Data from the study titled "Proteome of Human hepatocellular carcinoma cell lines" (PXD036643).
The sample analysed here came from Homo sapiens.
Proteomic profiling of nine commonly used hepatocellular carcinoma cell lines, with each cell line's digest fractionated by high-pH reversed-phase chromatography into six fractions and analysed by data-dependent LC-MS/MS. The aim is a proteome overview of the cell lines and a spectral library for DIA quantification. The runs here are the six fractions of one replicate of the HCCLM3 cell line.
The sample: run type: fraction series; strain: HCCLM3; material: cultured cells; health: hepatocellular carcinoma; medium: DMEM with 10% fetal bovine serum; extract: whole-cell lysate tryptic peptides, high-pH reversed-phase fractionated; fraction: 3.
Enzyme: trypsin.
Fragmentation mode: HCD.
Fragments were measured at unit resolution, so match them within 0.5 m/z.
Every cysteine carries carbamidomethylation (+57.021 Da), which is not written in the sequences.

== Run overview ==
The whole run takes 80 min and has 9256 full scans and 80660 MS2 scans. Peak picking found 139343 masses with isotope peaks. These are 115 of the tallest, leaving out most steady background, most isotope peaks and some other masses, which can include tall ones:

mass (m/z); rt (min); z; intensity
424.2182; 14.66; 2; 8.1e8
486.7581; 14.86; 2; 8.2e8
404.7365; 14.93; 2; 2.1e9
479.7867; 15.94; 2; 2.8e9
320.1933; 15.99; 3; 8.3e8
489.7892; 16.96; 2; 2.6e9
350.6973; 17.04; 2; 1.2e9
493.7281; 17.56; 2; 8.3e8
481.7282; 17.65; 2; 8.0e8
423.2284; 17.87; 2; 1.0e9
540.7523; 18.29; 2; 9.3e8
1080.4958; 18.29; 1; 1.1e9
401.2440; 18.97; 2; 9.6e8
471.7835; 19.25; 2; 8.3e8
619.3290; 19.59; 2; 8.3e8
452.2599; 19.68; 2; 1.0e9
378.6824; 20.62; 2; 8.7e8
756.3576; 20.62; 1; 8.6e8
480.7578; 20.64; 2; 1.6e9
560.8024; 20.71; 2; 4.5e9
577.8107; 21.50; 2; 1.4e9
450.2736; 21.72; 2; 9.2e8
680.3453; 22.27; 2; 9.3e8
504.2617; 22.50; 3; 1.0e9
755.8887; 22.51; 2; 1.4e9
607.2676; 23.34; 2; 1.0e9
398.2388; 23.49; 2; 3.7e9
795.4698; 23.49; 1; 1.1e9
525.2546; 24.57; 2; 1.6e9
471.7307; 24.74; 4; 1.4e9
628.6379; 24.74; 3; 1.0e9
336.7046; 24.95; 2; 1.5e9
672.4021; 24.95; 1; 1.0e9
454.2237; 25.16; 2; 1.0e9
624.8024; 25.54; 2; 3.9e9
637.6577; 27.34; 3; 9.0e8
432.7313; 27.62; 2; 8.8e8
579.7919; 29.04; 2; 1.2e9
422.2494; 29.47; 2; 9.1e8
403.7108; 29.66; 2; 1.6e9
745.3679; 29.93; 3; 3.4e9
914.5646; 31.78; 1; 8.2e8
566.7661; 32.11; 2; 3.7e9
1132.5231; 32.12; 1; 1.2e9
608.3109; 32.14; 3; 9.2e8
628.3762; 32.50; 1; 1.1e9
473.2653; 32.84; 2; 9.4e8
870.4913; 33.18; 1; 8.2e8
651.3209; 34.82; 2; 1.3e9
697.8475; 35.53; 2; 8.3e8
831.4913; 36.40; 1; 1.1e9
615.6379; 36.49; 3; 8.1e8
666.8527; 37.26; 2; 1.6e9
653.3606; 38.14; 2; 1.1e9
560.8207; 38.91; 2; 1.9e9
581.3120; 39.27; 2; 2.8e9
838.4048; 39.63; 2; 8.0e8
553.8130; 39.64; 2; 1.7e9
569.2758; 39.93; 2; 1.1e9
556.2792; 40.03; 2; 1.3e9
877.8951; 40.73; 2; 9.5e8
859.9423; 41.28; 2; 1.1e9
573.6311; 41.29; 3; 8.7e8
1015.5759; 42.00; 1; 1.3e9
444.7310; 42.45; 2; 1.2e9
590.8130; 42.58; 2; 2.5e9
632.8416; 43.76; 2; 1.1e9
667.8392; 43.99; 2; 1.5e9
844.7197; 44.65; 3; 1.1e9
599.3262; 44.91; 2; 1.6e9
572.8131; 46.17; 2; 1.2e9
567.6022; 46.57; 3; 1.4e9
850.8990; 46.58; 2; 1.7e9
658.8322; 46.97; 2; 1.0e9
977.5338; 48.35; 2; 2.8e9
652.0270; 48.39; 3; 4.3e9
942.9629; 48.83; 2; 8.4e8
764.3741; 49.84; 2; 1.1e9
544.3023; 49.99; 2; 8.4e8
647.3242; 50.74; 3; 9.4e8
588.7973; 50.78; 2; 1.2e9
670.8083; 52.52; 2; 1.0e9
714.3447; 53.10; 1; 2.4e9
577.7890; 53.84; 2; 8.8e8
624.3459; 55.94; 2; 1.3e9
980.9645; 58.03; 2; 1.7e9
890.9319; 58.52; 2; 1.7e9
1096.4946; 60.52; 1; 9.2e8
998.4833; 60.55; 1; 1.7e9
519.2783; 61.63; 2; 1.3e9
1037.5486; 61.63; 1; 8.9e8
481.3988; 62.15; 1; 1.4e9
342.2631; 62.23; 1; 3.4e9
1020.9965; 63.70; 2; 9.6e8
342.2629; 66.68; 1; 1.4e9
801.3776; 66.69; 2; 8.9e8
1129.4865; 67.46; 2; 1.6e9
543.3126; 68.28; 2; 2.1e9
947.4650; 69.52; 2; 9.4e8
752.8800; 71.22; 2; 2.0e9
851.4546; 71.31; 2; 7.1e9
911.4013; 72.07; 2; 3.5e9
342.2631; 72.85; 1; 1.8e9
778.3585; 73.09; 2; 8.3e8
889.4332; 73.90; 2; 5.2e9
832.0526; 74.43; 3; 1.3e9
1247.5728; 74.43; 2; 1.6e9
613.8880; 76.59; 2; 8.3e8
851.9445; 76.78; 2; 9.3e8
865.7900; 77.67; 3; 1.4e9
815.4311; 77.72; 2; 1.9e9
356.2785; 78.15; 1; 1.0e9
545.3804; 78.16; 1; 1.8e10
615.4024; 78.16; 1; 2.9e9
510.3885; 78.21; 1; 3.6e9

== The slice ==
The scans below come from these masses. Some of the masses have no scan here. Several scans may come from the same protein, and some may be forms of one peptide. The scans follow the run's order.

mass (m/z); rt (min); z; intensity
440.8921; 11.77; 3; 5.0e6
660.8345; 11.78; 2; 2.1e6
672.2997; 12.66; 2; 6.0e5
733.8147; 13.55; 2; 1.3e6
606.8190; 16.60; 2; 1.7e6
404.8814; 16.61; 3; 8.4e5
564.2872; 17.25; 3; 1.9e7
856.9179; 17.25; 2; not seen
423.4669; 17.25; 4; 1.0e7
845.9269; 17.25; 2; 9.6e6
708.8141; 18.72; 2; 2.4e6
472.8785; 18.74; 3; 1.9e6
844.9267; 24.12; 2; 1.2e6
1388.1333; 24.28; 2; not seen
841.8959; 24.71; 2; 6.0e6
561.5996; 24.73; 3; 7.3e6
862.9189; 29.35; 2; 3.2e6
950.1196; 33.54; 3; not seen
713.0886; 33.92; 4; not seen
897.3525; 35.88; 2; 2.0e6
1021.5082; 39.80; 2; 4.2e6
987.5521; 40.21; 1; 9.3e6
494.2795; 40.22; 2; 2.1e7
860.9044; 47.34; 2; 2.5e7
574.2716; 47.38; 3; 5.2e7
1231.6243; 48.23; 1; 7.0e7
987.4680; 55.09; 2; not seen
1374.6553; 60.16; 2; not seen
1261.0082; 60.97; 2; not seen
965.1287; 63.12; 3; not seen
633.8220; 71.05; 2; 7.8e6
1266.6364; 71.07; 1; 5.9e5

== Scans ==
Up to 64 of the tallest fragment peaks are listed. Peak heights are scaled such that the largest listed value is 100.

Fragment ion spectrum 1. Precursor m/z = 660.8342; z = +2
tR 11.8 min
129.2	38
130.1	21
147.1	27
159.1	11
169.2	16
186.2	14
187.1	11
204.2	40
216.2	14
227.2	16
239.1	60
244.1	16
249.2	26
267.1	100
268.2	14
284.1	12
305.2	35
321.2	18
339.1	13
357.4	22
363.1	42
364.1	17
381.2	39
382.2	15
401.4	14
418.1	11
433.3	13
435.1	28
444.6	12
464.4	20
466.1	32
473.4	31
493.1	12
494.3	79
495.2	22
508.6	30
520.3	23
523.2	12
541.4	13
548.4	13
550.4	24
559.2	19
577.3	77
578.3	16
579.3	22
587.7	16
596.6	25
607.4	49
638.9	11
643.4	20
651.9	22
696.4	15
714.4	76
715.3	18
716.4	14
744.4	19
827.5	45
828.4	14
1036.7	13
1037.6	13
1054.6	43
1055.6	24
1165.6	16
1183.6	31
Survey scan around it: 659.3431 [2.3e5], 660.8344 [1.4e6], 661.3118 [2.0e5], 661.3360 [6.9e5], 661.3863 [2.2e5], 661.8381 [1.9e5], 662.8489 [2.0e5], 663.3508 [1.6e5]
Shortlist:
1. HENIIHGSGATGK, probability 99%
Fragment ions: [(147.1, "y1 +K"), (204.2, "y2 +G"), (305.2, "y3 +T"), (433.3, "y5 +GA"), (520.3, "y6 +S"), (577.3, "y7 +G"), (714.4, "y8 +H"), (827.5, "y9 +I"), (1054.6, "y11 +NI"), (1183.6, "y12 +E"), (267.1, "b2 +HE"), (381.2, "b3 +N"), (494.3, "b4 +I"), (607.4, "b5 +I"), (744.4, "b6 +H"), (401.4, "b7^2+ +G"), (473.4, "b9^2+ +SG"), (129.2, "y1-H2O"), (186.2, "y2-H2O"), (696.4, "y8-H2O"), (1037.6, "y11-NH3"), (1165.6, "y12-H2O"), (249.2, "b2-H2O"), (363.1, "b3-H2O"), (239.1, "a2"), (579.3, "a5"), (651.9, "prec-H2O^2+"), (495.2, "b4 M+1"), (578.3, "y7 M+1"), (715.3, "y8 M+1"), (828.4, "y9 M+1"), (1055.6, "y11 M+1")]

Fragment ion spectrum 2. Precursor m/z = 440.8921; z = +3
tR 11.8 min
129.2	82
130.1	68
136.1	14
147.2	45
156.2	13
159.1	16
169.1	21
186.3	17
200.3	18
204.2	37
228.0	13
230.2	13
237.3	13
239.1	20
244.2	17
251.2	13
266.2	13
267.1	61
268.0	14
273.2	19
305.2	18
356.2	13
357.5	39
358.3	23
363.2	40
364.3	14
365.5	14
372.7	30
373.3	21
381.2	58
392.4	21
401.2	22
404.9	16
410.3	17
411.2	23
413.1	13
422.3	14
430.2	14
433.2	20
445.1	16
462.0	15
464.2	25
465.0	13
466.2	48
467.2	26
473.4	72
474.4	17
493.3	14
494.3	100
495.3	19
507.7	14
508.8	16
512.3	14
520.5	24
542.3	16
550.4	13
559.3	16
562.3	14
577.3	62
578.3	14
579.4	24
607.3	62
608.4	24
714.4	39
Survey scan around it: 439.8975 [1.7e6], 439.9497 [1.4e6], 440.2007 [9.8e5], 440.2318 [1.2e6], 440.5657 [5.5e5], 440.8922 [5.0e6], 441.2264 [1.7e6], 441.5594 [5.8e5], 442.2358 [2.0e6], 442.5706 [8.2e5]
Same neutral mass as scan 1, in a different charge state and at about the same time. Recurring here: scan 1's b5, b7^2+, b9^2+, y1, y2, y3, y7 and y8.
Shortlist:
1. HENIIHGSGATGK, probability 99%
Fragment ions: [(147.2, "y1 +K"), (204.2, "y2 +G"), (305.2, "y3 +T"), (577.3, "y7"), (714.4, "y8 +H"), (357.5, "y8^2+"), (267.1, "b2 +HE"), (381.2, "b3 +N"), (494.3, "b4 +I"), (607.3, "b5 +I"), (372.7, "b6^2+ +H"), (401.2, "b7^2+ +G"), (445.1, "b8^2+ +S"), (473.4, "b9^2+ +G"), (508.8, "b10^2+ +A"), (129.2, "y1-H2O"), (363.2, "b3-H2O"), (239.1, "a2 or y8^3+"), (559.3, "b11^2+ or y7-H2O"), (364.3, "b3-H2O M+1"), (495.3, "b4 M+1"), (578.3, "y7 M+1"), (608.4, "b5 M+1")]

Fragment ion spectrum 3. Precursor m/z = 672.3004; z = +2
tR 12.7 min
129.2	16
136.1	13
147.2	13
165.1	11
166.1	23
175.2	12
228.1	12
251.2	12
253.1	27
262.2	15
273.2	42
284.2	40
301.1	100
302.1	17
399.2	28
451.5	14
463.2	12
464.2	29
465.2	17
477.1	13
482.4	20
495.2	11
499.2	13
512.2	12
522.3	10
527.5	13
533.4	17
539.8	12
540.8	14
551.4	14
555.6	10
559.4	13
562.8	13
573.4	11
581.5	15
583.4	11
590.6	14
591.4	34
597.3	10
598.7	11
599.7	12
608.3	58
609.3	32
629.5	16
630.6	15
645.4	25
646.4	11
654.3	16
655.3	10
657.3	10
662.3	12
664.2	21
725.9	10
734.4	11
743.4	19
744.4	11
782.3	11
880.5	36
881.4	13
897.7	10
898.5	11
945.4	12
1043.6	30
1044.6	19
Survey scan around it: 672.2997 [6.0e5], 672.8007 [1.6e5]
Shortlist:
1. YHYHCALHDK, probability 99%
Fragment ions: [(147.2, "y1 +K"), (262.2, "y2 +D"), (399.2, "y3 +H"), (512.2, "y4 +L"), (583.4, "y5 +A"), (743.4, "y6 +C"), (880.5, "y7 +H"), (1043.6, "y8 +Y"), (522.3, "y8^2+"), (301.1, "b2 +YH"), (464.2, "b3 +Y"), (945.4, "b7"), (273.2, "a2"), (744.4, "y6 M+1"), (881.4, "y7 M+1"), (1044.6, "y8 M+1")]

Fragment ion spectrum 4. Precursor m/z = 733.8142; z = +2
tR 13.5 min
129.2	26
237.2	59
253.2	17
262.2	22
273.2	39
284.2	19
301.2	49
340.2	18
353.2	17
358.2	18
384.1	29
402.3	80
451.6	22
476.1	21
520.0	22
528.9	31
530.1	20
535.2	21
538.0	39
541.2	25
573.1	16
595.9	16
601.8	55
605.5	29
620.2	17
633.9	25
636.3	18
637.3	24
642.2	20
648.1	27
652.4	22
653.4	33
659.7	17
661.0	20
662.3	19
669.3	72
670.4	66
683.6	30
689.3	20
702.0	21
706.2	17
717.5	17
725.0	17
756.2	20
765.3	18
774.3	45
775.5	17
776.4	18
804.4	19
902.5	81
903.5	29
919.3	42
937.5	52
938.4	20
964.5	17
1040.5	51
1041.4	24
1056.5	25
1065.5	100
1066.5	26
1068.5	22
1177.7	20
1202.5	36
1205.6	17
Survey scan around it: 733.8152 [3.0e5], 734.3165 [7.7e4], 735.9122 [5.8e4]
Shortlist: no peptide assigned

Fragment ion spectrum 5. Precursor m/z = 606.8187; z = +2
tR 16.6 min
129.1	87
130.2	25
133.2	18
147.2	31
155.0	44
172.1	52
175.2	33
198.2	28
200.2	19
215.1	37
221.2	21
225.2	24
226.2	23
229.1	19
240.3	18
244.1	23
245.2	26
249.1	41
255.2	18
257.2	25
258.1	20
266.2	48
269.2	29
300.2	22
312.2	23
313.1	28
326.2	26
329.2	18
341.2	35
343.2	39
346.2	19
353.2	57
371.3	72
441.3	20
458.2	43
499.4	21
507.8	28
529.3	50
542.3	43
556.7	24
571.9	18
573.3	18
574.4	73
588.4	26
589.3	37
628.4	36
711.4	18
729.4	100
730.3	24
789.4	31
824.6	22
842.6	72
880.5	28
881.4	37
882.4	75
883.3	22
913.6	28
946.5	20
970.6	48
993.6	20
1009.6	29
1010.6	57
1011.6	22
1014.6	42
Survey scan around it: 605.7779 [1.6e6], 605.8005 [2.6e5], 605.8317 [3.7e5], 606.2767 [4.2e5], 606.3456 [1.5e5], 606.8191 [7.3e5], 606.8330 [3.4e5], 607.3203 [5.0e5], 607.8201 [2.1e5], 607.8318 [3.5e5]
Shortlist:
1. GGGAGAITVASHSK, probability 99%
Fragment ions: [(147.2, "y1 +K"), (371.3, "y3 +HS"), (458.2, "y4 +S"), (529.3, "y5 +A"), (628.4, "y6 +V"), (729.4, "y7 +T"), (842.6, "y8 +I"), (913.6, "y9 +A"), (970.6, "y10 +G"), (172.1, "b3 +GGG"), (300.2, "b5 +AG"), (129.1, "y1-H2O"), (441.3, "y4-NH3"), (711.4, "y7-H2O"), (225.2, "b4-H2O"), (353.2, "b6-H2O"), (215.1, "a4"), (343.2, "a6"), (730.3, "y7 M+1")]

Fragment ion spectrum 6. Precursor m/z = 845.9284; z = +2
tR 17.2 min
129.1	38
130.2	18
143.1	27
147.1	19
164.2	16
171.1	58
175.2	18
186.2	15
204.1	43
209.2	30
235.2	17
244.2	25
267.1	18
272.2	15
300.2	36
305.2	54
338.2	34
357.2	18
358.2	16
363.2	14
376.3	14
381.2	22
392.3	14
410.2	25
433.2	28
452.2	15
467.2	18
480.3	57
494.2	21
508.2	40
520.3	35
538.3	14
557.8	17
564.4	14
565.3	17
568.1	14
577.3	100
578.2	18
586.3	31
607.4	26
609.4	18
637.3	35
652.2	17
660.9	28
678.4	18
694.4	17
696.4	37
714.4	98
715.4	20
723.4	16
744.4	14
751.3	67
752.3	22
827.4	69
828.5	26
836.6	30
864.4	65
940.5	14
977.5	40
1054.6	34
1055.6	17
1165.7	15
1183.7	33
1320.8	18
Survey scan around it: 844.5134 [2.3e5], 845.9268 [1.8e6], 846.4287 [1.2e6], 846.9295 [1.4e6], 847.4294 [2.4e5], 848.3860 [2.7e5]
Compared with scan 2, this peptide measures about 370.19 Da heavier. Recurring here: scan 2's y1, y2, y3, y7 and y8. Moved by the same mass, divided by the ion's charge: scan 2's b2 to 637.3 (b6 here), b3 to 751.3 (b7 here), b4 to 864.4 (b8 here), b5 to 977.5 (b9 here), b6^2+ to 557.8 (b10^2+ here).
Shortlist:
1. VAEAHENIIHGSGATGK, probability 99%
Fragment ions: [(147.1, "y1 +K"), (204.1, "y2 +G"), (305.2, "y3 +T"), (376.3, "y4 +A"), (433.2, "y5 +G"), (520.3, "y6 +S"), (577.3, "y7 +G"), (714.4, "y8 +H"), (827.4, "y9 +I"), (940.5, "y10 +I"), (1054.6, "y11 +N"), (1183.7, "y12 +E"), (1320.8, "y13 +H"), (660.9, "y13^2+"), (696.4, "y14^2+ +A"), (171.1, "b2 +VA"), (300.2, "b3 +E"), (508.2, "b5 +AH"), (637.3, "b6 +E"), (751.3, "b7 +N"), (864.4, "b8 +I"), (977.5, "b9 +I"), (557.8, "b10^2+ +H"), (586.3, "b11^2+ +G"), (744.4, "b15^2+"), (129.1, "y1-H2O"), (186.2, "y2-H2O"), (143.1, "a2"), (272.2, "a3"), (609.4, "a6"), (723.4, "a7"), (578.2, "y7 M+1"), (715.4, "y8 M+1"), (752.3, "b7 M+1"), (828.5, "y9 M+1"), (1055.6, "y11 M+1")]

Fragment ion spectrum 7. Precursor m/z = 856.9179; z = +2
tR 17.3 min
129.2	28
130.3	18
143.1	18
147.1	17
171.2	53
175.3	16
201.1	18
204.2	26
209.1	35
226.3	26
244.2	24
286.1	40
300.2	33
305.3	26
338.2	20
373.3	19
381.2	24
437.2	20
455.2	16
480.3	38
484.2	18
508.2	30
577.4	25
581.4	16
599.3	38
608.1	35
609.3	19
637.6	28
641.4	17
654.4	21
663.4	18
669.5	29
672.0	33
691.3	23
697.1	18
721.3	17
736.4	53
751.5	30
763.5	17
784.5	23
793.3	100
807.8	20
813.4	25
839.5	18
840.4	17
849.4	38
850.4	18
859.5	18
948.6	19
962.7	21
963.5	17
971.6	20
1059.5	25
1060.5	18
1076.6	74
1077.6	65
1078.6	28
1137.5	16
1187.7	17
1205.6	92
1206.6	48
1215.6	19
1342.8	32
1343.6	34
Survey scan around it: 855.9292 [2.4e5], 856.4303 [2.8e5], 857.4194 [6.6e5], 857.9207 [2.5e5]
Shortlist: no peptide assigned

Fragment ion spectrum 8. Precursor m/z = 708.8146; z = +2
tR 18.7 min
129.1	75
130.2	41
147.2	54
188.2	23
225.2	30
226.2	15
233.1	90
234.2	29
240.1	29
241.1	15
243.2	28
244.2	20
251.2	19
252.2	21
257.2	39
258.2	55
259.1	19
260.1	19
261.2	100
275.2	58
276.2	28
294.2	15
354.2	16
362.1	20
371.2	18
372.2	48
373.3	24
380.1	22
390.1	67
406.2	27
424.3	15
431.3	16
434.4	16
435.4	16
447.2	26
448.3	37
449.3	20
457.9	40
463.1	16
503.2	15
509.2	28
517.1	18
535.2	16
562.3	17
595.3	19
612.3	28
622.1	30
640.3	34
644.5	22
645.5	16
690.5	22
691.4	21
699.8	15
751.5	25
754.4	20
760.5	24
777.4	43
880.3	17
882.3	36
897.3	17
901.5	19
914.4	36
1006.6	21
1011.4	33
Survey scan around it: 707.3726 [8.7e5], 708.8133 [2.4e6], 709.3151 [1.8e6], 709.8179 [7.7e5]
Shortlist:
1. MEELHNQEMQK, probability 99%
Fragment ions: [(147.2, "y1 +K"), (275.2, "y2 +Q"), (406.2, "y3 +M"), (535.2, "y4 +E"), (777.4, "y6 +NQ"), (914.4, "y7 +H"), (457.9, "y7^2+"), (261.2, "b2 +ME"), (390.1, "b3 +E"), (503.2, "b4 +L"), (640.3, "b5 +H"), (754.4, "b6 +N"), (882.3, "b7 +Q"), (1011.4, "b8 +E"), (129.1, "y1-H2O"), (257.2, "y2-H2O"), (897.3, "y7-NH3"), (243.2, "b2-H2O"), (372.2, "b3-H2O"), (233.1, "a2"), (362.1, "a3"), (699.8, "prec-H2O^2+")]

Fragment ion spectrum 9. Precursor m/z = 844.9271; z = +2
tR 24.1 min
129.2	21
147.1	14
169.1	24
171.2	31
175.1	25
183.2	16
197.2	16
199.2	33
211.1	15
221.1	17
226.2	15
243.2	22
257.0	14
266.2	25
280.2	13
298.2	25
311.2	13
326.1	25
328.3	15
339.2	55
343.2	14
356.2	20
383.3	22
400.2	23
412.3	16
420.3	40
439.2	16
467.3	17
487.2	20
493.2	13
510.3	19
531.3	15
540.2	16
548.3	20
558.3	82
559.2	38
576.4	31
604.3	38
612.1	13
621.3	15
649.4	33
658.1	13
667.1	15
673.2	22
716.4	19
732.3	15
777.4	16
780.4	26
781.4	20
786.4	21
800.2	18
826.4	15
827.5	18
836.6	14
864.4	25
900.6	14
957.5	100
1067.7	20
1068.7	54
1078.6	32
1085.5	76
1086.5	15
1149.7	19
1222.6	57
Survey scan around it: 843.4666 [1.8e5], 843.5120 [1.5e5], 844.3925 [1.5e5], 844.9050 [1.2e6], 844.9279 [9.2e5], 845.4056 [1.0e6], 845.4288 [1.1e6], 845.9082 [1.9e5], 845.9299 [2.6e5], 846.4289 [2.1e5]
Shortlist:
1. TPVNQATLSQTQGSEK, probability 99%
Fragment ions: [(147.1, "y1 +K"), (420.3, "y4 +GSE"), (548.3, "y5 +Q"), (649.4, "y6 +T"), (777.4, "y7 +Q"), (864.4, "y8 +S"), (1078.6, "y10 +TL"), (1149.7, "y11 +A"), (199.2, "b2 +TP"), (298.2, "b3 +V"), (412.3, "b4 +N"), (129.2, "y1-H2O"), (531.3, "y5-NH3"), (280.2, "b3-H2O"), (171.2, "a2"), (540.2, "b5 or y10^2+")]

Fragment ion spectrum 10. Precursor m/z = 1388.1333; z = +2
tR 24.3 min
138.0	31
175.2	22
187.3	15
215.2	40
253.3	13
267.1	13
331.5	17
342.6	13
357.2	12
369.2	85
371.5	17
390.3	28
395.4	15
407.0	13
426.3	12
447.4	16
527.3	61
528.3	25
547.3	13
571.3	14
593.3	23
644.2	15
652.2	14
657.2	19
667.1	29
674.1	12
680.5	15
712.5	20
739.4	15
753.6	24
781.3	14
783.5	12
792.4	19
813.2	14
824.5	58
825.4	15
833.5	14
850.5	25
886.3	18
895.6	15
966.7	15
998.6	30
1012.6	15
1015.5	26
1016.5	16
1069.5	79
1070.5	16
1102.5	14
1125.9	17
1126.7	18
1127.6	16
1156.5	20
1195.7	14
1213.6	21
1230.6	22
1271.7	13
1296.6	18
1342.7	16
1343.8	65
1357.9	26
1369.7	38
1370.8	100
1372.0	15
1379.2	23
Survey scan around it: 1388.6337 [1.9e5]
Shortlist:
1. TITSAHTSSTSTSLESDSASPGVSDHGR, probability 90%
Fragment ions: [(175.2, "y1 +R"), (369.2, "y3 +HG"), (571.3, "y5 +SD"), (824.5, "y8 +PGV"), (1069.5, "y11 +SAS"), (1271.7, "y13 +SD"), (1230.6, "y25^2+"), (215.2, "b2 +TI"), (712.5, "b7"), (593.3, "b6-H2O"), (187.3, "a2"), (1379.2, "prec-H2O^2+"), (825.4, "y8 M+1"), (1070.5, "y11 M+1")]

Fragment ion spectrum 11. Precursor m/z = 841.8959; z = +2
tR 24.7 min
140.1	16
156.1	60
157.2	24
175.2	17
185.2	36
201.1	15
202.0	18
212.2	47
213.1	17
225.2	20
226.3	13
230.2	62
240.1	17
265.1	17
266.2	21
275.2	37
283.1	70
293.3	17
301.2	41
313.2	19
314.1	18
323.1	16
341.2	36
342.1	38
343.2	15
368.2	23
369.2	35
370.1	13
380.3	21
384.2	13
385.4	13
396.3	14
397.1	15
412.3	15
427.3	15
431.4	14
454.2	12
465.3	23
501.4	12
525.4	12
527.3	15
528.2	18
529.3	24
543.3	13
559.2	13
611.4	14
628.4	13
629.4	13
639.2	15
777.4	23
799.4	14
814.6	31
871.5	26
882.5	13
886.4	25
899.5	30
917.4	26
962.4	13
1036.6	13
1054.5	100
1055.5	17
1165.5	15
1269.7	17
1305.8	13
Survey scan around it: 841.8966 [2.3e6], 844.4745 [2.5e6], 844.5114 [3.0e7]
Shortlist:
1. QTAISQPASGNTFSHH, probability 99%
Fragment ions: [(156.1, "y1 +H"), (293.3, "y2 +H"), (380.3, "y3 +S"), (527.3, "y4 +F"), (628.4, "y5 +T"), (799.4, "y7 +GN"), (886.4, "y8 +S"), (1054.5, "y10 +PA"), (1269.7, "y12 +SQ"), (230.2, "b2 +QT"), (301.2, "b3 +A"), (501.4, "b5 +IS"), (629.4, "b6 +Q"), (275.2, "y2-H2O"), (1165.5, "y11-NH3"), (212.2, "b2-H2O"), (283.1, "b3-H2O"), (396.3, "b4-H2O"), (611.4, "b6-H2O")]

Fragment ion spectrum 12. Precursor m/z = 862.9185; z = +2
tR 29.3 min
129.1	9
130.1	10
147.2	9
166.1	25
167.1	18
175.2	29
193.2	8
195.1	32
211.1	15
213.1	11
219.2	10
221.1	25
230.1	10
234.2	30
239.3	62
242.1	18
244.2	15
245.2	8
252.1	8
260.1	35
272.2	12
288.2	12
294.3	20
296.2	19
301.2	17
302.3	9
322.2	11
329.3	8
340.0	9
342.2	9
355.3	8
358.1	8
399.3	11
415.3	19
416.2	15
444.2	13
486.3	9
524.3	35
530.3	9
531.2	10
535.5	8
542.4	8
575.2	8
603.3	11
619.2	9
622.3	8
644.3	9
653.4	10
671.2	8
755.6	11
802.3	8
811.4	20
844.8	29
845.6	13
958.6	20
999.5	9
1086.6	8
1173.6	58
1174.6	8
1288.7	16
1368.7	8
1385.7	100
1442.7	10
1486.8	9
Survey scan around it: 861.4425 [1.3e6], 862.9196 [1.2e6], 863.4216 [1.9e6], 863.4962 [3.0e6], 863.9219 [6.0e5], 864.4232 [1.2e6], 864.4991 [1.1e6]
Shortlist:
1. HTTPDSQFGTEHVLR, probability 99%
Fragment ions: [(175.2, "y1 +R"), (288.2, "y2 +L"), (524.3, "y4 +HV"), (653.4, "y5 +E"), (811.4, "y7 +GT"), (958.6, "y8 +F"), (1086.6, "y9 +Q"), (1173.6, "y10 +S"), (1288.7, "y11 +D"), (1385.7, "y12 +P"), (1486.8, "y13 +T"), (239.3, "b2 +HT"), (486.3, "b9^2+"), (1368.7, "y12-NH3"), (221.1, "b2-H2O"), (322.2, "b3-H2O"), (622.3, "b6-NH3"), (211.1, "a2"), (1174.6, "y10 M+1")]

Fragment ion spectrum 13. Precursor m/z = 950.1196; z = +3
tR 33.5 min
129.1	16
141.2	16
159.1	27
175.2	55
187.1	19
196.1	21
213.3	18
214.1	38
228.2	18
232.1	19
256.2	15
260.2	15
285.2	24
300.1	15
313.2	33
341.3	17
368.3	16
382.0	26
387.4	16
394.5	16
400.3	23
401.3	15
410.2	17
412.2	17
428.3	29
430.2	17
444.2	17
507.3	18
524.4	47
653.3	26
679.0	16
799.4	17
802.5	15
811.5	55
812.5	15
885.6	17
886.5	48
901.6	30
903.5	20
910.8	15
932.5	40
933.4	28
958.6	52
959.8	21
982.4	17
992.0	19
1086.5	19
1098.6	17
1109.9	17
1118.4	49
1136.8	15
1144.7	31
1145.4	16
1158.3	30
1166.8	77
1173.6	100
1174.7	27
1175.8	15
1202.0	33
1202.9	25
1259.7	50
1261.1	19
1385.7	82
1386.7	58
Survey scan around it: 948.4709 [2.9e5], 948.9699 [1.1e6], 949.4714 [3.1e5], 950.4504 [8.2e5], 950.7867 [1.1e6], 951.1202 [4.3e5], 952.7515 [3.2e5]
Against scan 12, this peptide measures about 1123.51 Da heavier. Shared peaks include that scan's y1, y4, y5, y7, y8, y9, y10 and y12.
Shortlist:
1. GSSVDAPPRPCHTTPDSQFGTEHVLR, probability 99%
Fragment ions: [(175.2, "y1 +R"), (387.4, "y3 +VL"), (524.4, "y4 +H"), (653.3, "y5 +E"), (811.5, "y7 +GT"), (958.6, "y8 +F"), (1086.5, "y9 +Q"), (1173.6, "y10 +S"), (1385.7, "y12 +PD"), (992.0, "y17^2+"), (1118.4, "y19^2+ +PR"), (1166.8, "y20^2+ +P"), (1202.0, "y21^2+ +A"), (1259.7, "y22^2+ +D"), (232.1, "b3 +GSS"), (1098.6, "b21^2+"), (507.3, "y4-NH3"), (982.4, "y17-H2O^2+"), (214.1, "b3-H2O"), (313.2, "b4-H2O"), (428.3, "b5-H2O"), (812.5, "y7 M+1"), (1174.7, "y10 M+1"), (1386.7, "y12 M+1")]

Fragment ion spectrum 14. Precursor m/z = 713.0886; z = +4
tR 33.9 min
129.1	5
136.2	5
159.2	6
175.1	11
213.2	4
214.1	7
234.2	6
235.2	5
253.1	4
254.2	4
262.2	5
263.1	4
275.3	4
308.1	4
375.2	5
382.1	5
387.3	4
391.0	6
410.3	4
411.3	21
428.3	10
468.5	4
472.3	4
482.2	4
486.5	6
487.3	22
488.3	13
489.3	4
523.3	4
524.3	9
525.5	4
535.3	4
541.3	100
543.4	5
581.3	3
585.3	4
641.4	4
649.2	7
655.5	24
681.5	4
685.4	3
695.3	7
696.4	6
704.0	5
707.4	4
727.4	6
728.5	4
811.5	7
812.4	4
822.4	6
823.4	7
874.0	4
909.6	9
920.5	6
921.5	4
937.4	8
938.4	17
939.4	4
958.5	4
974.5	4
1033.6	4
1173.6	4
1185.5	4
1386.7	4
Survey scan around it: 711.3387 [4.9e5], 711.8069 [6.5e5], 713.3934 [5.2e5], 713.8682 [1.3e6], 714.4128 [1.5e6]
Shortlist:
1. GSSVDAPPRPCHTTPDSQFGTEHVLR picked at isotope +1, probability 50%
Fragment ions: [(175.1, "y1 +R"), (387.3, "y3 +VL"), (524.3, "y4 +H"), (811.5, "y7 +GTE"), (958.5, "y8 +F"), (1173.6, "y10 +SQ"), (655.5, "y17-H2O^3+"), (214.1, "b3-H2O"), (428.3, "b5-H2O"), (525.5, "y4 M+1"), (812.4, "y7 M+1")]

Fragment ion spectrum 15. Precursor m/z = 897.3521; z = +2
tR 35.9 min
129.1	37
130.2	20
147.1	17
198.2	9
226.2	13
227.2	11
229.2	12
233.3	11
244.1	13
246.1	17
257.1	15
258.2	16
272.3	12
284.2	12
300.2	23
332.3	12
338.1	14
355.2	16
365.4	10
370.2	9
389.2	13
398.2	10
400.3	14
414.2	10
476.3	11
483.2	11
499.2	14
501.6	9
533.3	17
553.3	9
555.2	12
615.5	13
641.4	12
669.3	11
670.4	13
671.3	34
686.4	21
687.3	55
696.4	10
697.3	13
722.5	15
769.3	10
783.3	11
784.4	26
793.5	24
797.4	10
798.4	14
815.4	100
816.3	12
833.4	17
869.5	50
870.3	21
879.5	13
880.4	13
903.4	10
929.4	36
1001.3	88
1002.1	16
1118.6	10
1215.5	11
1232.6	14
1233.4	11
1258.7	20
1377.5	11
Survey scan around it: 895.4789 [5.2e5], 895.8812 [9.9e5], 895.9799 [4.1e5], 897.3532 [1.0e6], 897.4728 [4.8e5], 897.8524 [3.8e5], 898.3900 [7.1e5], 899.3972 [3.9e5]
Shortlist:
1. MGGGGAMNMGDPYGSGGQK plus a sodium ion in place of a proton (+21.982 Da), site not determined, probability 90%
Fragment ions: [(147.1, "y1 +K"), (332.3, "y3 +GQ"), (389.2, "y4 +G"), (476.3, "y5 +S"), (533.3, "y6 +G"), (696.4, "y7 +Y"), (793.5, "y8 +P"), (1118.6, "y11 +MGD(na)"), (1232.6, "y12 +N"), (246.1, "b3 +MGG"), (1001.3, "b11"), (129.1, "y1-H2O"), (258.2, "y2-NH3"), (1215.5, "y12-NH3"), (1377.5, "a15"), (1002.1, "b11 M+1"), (1233.4, "y12 M+1")]

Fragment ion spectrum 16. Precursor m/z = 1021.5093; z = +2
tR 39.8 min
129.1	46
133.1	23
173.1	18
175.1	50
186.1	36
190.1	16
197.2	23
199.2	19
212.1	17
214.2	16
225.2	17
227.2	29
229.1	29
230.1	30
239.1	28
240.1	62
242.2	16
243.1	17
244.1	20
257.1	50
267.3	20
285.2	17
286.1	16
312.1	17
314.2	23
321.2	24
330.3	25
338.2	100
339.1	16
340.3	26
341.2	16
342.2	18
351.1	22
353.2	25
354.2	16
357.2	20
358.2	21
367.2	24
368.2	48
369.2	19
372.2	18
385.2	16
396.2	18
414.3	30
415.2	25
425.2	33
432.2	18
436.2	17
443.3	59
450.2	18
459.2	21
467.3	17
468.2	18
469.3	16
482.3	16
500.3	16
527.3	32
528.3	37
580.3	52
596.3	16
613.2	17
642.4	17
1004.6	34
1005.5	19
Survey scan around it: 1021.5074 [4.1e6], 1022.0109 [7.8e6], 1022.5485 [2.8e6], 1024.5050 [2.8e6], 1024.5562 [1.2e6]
Shortlist:
1. GKVEIDQQQLTQQQLN(deam)GN, probability 40%
Fragment ions: [(133.1, "y1 +N"), (190.1, "y2 +G"), (186.1, "b2 +GK"), (285.2, "b3 +V"), (414.3, "b4 +E"), (527.3, "b5 +I"), (642.4, "b6 +D"), (173.1, "y2-NH3"), (528.3, "y5-H2O"), (267.3, "b3-H2O"), (396.2, "b4-H2O"), (257.1, "a3")]

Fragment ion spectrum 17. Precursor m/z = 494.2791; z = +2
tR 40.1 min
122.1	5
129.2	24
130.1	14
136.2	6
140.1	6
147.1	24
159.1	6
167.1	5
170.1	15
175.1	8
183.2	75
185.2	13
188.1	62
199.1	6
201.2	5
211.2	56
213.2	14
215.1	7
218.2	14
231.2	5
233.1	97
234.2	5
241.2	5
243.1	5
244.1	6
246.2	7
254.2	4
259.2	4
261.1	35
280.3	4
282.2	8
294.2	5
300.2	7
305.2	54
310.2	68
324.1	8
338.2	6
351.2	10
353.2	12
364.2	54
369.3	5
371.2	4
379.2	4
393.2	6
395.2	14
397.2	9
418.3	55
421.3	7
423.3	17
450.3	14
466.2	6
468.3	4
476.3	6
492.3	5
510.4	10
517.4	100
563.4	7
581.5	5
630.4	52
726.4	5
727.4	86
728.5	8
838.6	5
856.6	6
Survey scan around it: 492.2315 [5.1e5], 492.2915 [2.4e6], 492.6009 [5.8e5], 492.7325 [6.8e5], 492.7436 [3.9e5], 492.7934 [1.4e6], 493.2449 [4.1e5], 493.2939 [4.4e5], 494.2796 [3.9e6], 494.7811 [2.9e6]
Shortlist:
1. MEPIVISAK, probability 99%
Fragment ions: [(147.1, "y1 +K"), (218.2, "y2 +A"), (305.2, "y3 +S"), (418.3, "y4 +I"), (517.4, "y5 +V"), (259.2, "y5^2+"), (630.4, "y6 +I"), (727.4, "y7 +P"), (364.2, "y7^2+"), (856.6, "y8 +E"), (261.1, "b2 +ME"), (129.2, "y1-H2O"), (838.6, "y8-H2O"), (243.1, "b2-H2O"), (233.1, "a2"), (728.5, "y7 M+1")]

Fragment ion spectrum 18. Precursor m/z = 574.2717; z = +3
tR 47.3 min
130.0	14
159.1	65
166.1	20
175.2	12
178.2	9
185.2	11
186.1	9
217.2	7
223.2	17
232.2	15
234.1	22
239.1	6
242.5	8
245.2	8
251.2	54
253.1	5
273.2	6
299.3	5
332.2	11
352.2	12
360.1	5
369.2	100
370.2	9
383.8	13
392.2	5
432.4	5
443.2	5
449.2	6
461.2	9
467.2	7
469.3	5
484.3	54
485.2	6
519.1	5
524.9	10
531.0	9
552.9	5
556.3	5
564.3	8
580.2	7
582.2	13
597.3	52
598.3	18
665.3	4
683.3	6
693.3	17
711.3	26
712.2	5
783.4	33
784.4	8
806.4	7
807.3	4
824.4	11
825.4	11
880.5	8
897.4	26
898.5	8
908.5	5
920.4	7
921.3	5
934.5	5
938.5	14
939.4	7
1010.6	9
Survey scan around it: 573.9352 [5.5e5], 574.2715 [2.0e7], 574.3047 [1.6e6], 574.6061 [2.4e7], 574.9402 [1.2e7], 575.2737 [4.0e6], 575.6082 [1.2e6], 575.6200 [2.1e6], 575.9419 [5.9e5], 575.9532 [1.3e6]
Shortlist:
1. LHTDDELNWLDHGR, probability 99%
Fragment ions: [(175.2, "y1 +R"), (232.2, "y2 +G"), (369.2, "y3 +H"), (185.2, "y3^2+"), (484.3, "y4 +D"), (597.3, "y5 +L"), (299.3, "y5^2+"), (783.4, "y6 +W"), (392.2, "y6^2+"), (897.4, "y7 +N"), (1010.6, "y8 +L"), (251.2, "b2 +LH"), (352.2, "b3 +T"), (582.2, "b5 +DD"), (711.3, "b6 +E"), (824.4, "b7 +L"), (938.5, "b8 +N"), (880.5, "y7-NH3"), (564.3, "b5-H2O"), (693.3, "b6-H2O"), (806.4, "b7-H2O"), (920.4, "b8-H2O"), (223.2, "a2"), (683.3, "a6"), (234.1, "b4^2+ or b2-NH3"), (461.2, "b8-NH3^2+ or b8-H2O^2+"), (159.1, "immonium W"), (370.2, "y3 M+1"), (485.2, "y4 M+1"), (598.3, "y5 M+1"), (712.2, "b6 M+1"), (784.4, "y6 M+1"), (807.3, "b7-H2O M+1"), (898.5, "y7 M+1"), (921.3, "b8-H2O M+1"), (939.4, "b8 M+1")]

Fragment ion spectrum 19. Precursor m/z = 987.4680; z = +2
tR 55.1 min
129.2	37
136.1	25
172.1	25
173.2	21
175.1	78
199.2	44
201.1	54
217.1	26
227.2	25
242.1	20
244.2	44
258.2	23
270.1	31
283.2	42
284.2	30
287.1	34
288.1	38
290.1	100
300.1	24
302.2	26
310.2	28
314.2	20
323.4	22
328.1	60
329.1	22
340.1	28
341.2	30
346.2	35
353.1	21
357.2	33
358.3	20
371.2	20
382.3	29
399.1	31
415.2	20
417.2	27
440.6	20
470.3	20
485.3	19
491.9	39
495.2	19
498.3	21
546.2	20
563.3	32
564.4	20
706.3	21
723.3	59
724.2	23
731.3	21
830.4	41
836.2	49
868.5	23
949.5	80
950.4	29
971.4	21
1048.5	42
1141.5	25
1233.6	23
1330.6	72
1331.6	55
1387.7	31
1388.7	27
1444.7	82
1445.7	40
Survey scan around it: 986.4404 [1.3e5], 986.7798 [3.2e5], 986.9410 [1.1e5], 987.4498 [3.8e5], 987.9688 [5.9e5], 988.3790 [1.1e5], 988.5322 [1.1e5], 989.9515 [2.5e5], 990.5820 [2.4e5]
Shortlist:
1. ESEALGGPGQVLICASDDR, probability 90%
Fragment ions: [(175.1, "y1 +R"), (290.1, "y2 +D"), (563.3, "y5 +ASD"), (723.3, "y6 +C"), (836.2, "y7 +I"), (949.5, "y8 +L"), (1048.5, "y9 +V"), (1233.6, "y11 +GQ"), (1330.6, "y12 +P"), (1387.7, "y13 +G"), (1444.7, "y14 +G"), (217.1, "b2 +ES"), (346.2, "b3 +E"), (417.2, "b4 +A"), (546.2, "y5-NH3"), (706.3, "y6-NH3"), (328.1, "b3-H2O"), (399.1, "b4-H2O"), (724.2, "y6 M+1"), (950.4, "y8 M+1"), (1331.6, "y12 M+1"), (1388.7, "y13 M+1"), (1445.7, "y14 M+1")]

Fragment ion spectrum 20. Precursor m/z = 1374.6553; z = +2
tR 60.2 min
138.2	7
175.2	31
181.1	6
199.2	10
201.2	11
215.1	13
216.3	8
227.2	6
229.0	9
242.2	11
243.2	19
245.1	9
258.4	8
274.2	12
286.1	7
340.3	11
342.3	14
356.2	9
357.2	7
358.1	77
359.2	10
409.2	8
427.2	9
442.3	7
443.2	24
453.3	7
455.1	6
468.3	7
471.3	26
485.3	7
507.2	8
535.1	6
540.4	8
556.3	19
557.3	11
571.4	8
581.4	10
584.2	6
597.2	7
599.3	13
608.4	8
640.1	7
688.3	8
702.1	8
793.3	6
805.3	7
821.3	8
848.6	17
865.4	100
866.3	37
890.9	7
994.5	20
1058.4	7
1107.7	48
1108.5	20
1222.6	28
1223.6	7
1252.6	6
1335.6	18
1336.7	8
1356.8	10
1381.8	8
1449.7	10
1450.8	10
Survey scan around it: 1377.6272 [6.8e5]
Shortlist:
1. IEDLLQSEENKNLDLEPCTGFQR, probability 99%
Fragment ions: [(175.2, "y1 +R"), (507.2, "y4 +GFQ"), (608.4, "y5 +T"), (865.4, "y7 +PC"), (994.5, "y8 +E"), (1107.7, "y9 +L"), (1222.6, "y10 +D"), (1335.6, "y11 +L"), (1449.7, "y12 +N"), (243.2, "b2 +IE"), (358.1, "b3 +D"), (471.3, "b4 +L"), (286.1, "y2-NH3"), (340.3, "b3-H2O"), (453.3, "b4-H2O"), (215.1, "a2"), (443.2, "a4"), (359.2, "b3 M+1"), (866.3, "y7 M+1"), (1108.5, "y9 M+1"), (1223.6, "y10 M+1"), (1336.7, "y11 M+1"), (1450.8, "y12 M+1")]

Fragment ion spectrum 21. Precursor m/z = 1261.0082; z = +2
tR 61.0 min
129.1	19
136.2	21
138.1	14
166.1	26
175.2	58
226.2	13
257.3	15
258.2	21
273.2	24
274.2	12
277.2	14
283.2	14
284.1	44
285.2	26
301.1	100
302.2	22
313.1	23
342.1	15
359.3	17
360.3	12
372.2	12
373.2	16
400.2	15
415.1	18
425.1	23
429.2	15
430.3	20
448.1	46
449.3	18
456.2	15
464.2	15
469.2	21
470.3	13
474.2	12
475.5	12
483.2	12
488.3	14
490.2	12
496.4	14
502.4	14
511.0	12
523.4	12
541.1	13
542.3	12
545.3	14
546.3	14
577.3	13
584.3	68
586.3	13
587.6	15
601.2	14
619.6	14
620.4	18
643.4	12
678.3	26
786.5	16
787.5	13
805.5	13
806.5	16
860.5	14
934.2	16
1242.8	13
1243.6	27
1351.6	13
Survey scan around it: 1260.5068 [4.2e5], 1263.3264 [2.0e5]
Shortlist:
1. YHFECSSEEQCQEWMEALR picked at isotope +2, probability 98%
Fragment ions: [(175.2, "y1 +R"), (359.3, "y3 +AL"), (488.3, "y4 +E"), (805.5, "y6 +WM"), (934.2, "y7 +E"), (301.1, "b2 +YH"), (448.1, "b3 +F"), (577.3, "b4 +E"), (601.2, "y5-H2O"), (283.2, "b2-H2O"), (430.3, "b3-H2O"), (273.2, "a2"), (449.3, "b3 M+1")]

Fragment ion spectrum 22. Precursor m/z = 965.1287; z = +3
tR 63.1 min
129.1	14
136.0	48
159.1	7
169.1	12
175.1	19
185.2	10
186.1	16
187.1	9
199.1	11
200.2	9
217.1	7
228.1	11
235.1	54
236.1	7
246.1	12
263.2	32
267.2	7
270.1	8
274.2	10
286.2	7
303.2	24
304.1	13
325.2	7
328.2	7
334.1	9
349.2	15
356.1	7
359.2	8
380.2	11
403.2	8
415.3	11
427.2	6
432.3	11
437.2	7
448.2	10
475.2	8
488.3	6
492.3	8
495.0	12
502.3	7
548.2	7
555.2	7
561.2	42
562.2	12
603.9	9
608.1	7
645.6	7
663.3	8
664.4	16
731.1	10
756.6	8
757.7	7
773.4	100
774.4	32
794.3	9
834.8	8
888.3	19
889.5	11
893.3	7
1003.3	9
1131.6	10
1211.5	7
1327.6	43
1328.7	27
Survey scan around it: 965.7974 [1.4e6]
Shortlist:
1. VYANIGEDTYDIVIPVKDDPDEGEAR, probability 90%
Fragment ions: [(175.1, "y1 +R"), (246.1, "y2 +A"), (432.3, "y4 +GE"), (561.2, "y5 +E"), (773.4, "y7 +PD"), (888.3, "y8 +D"), (1003.3, "y9 +D"), (502.3, "y9^2+"), (1131.6, "y10 +K"), (1327.6, "y12 +PV"), (664.4, "y12^2+"), (263.2, "b2 +VY"), (334.1, "b3 +A"), (448.2, "b4 +N"), (228.1, "y2-H2O"), (415.3, "y4-NH3"), (235.1, "a2"), (136.0, "immonium Y"), (562.2, "y5 M+1"), (774.4, "y7 M+1"), (889.5, "y8 M+1"), (1328.7, "y12 M+1")]

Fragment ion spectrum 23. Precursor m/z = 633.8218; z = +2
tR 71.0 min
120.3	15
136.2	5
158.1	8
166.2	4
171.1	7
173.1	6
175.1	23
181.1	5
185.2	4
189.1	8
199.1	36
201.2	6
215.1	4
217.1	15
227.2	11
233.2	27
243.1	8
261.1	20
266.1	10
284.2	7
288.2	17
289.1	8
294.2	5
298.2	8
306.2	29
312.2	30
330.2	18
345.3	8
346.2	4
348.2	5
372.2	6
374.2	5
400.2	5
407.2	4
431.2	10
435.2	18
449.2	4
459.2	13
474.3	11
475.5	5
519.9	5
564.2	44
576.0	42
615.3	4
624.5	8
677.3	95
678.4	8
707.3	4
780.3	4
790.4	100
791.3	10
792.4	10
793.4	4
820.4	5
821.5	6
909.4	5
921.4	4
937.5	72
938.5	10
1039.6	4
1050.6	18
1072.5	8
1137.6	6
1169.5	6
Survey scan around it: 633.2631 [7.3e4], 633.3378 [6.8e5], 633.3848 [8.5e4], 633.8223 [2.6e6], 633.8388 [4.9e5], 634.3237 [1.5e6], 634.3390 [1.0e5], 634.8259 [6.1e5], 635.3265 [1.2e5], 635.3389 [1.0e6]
Shortlist:
1. ESLFLLEEMR, probability 99%
Fragment ions: [(175.1, "y1 +R"), (306.2, "y2 +M"), (435.2, "y3 +E"), (564.2, "y4 +E"), (677.3, "y5 +L"), (790.4, "y6 +L"), (937.5, "y7 +F"), (1050.6, "y8 +L"), (1137.6, "y9 +S"), (217.1, "b2 +ES"), (330.2, "b3 +L"), (158.1, "y1-NH3"), (288.2, "y2-H2O"), (199.1, "b2-H2O"), (312.2, "b3-H2O"), (459.2, "b4-H2O"), (189.1, "a2"), (449.2, "a4"), (678.4, "y5 M+1"), (791.3, "y6 M+1"), (938.5, "y7 M+1")]

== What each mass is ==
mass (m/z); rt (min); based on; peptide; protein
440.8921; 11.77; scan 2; HENIIHGSGATGK; CRYZ
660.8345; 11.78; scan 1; HENIIHGSGATGK; CRYZ
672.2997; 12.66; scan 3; YHYHCALHDK; PHF6
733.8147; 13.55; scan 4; not assigned; -
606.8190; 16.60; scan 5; GGGAGAITVASHSK; FAM83H
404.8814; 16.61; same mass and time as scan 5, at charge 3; GGGAGAITVASHSK; FAM83H
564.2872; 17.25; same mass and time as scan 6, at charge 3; VAEAHENIIHGSGATGK; CRYZ
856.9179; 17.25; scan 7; not assigned; -
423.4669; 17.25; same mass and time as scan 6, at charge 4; VAEAHENIIHGSGATGK; CRYZ
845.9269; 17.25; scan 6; VAEAHENIIHGSGATGK; CRYZ
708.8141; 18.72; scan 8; MEELHNQEMQK; SFPQ
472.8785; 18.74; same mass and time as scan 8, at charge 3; MEELHNQEMQK; SFPQ
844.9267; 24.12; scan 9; TPVNQATLSQTQGSEK; ZBTB33
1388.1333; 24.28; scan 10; TITSAHTSSTSTSLESDSASPGVSDHGR; ARFGEF3
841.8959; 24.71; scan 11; QTAISQPASGNTFSHH; UBAP2L
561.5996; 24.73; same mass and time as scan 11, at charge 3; QTAISQPASGNTFSHH; UBAP2L
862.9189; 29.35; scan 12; HTTPDSQFGTEHVLR; ESYT1
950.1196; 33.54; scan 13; GSSVDAPPRPCHTTPDSQFGTEHVLR; ESYT1
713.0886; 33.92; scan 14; GSSVDAPPRPCHTTPDSQFGTEHVLR picked at isotope +1 (only a guess); ESYT1, if the peptide is right
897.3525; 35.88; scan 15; MGGGGAMNMGDPYGSGGQK and a sodium ion in place of a proton (+21.982 Da), position not fixed by the fragments; SFPQ
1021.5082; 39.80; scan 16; GKVEIDQQQLTQQQLN(deam)GN (only a guess); PHF6, if the peptide is right
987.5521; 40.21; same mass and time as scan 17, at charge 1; MEPIVISAK; TLN1
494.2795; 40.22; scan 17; MEPIVISAK; TLN1
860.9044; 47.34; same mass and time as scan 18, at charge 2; LHTDDELNWLDHGR; TLN1
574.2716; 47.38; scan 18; LHTDDELNWLDHGR; TLN1
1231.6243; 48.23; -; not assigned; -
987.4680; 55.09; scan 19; ESEALGGPGQVLICASDDR; ERCC4
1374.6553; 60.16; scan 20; IEDLLQSEENKNLDLEPCTGFQR; PARN
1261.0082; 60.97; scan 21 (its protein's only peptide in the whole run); YHFECSSEEQCQEWMEALR picked at isotope +2; PLEKHJ1 (rests on one peptide)
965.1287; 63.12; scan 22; VYANIGEDTYDIVIPVKDDPDEGEAR; ZBTB33
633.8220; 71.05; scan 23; ESLFLLEEMR; MYO1E
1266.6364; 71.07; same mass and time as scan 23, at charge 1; ESLFLLEEMR; MYO1E

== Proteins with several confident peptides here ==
- Scans 1, 2 and 6: 2 peptides of Quinone oxidoreductase (CRYZ, Q08257). These scans cover residues 308-324 of its 329 residues.
- Scans 8 and 15: 2 peptides of Splicing factor, proline- and glutamine-rich (SFPQ, P23246). These scans cover residues 549-559 and 612-630 of its 707 residues.
- Scans 9 and 22: 2 peptides of Transcriptional regulator Kaiso (ZBTB33, Q86T24). These scans cover residues 251-266 and 433-458 of its 672 residues.
- Scans 12 and 13: 2 peptides of Extended synaptotagmin-1 (ESYT1, Q9BSJ8). These scans cover residues 625-650 of its 1104 residues. Scan 14 may belong here too.
- Scans 17 and 18: 2 peptides of Talin-1 (TLN1, Q9Y490). These scans cover residues 165-178 and 1596-1604 of its 2541 residues.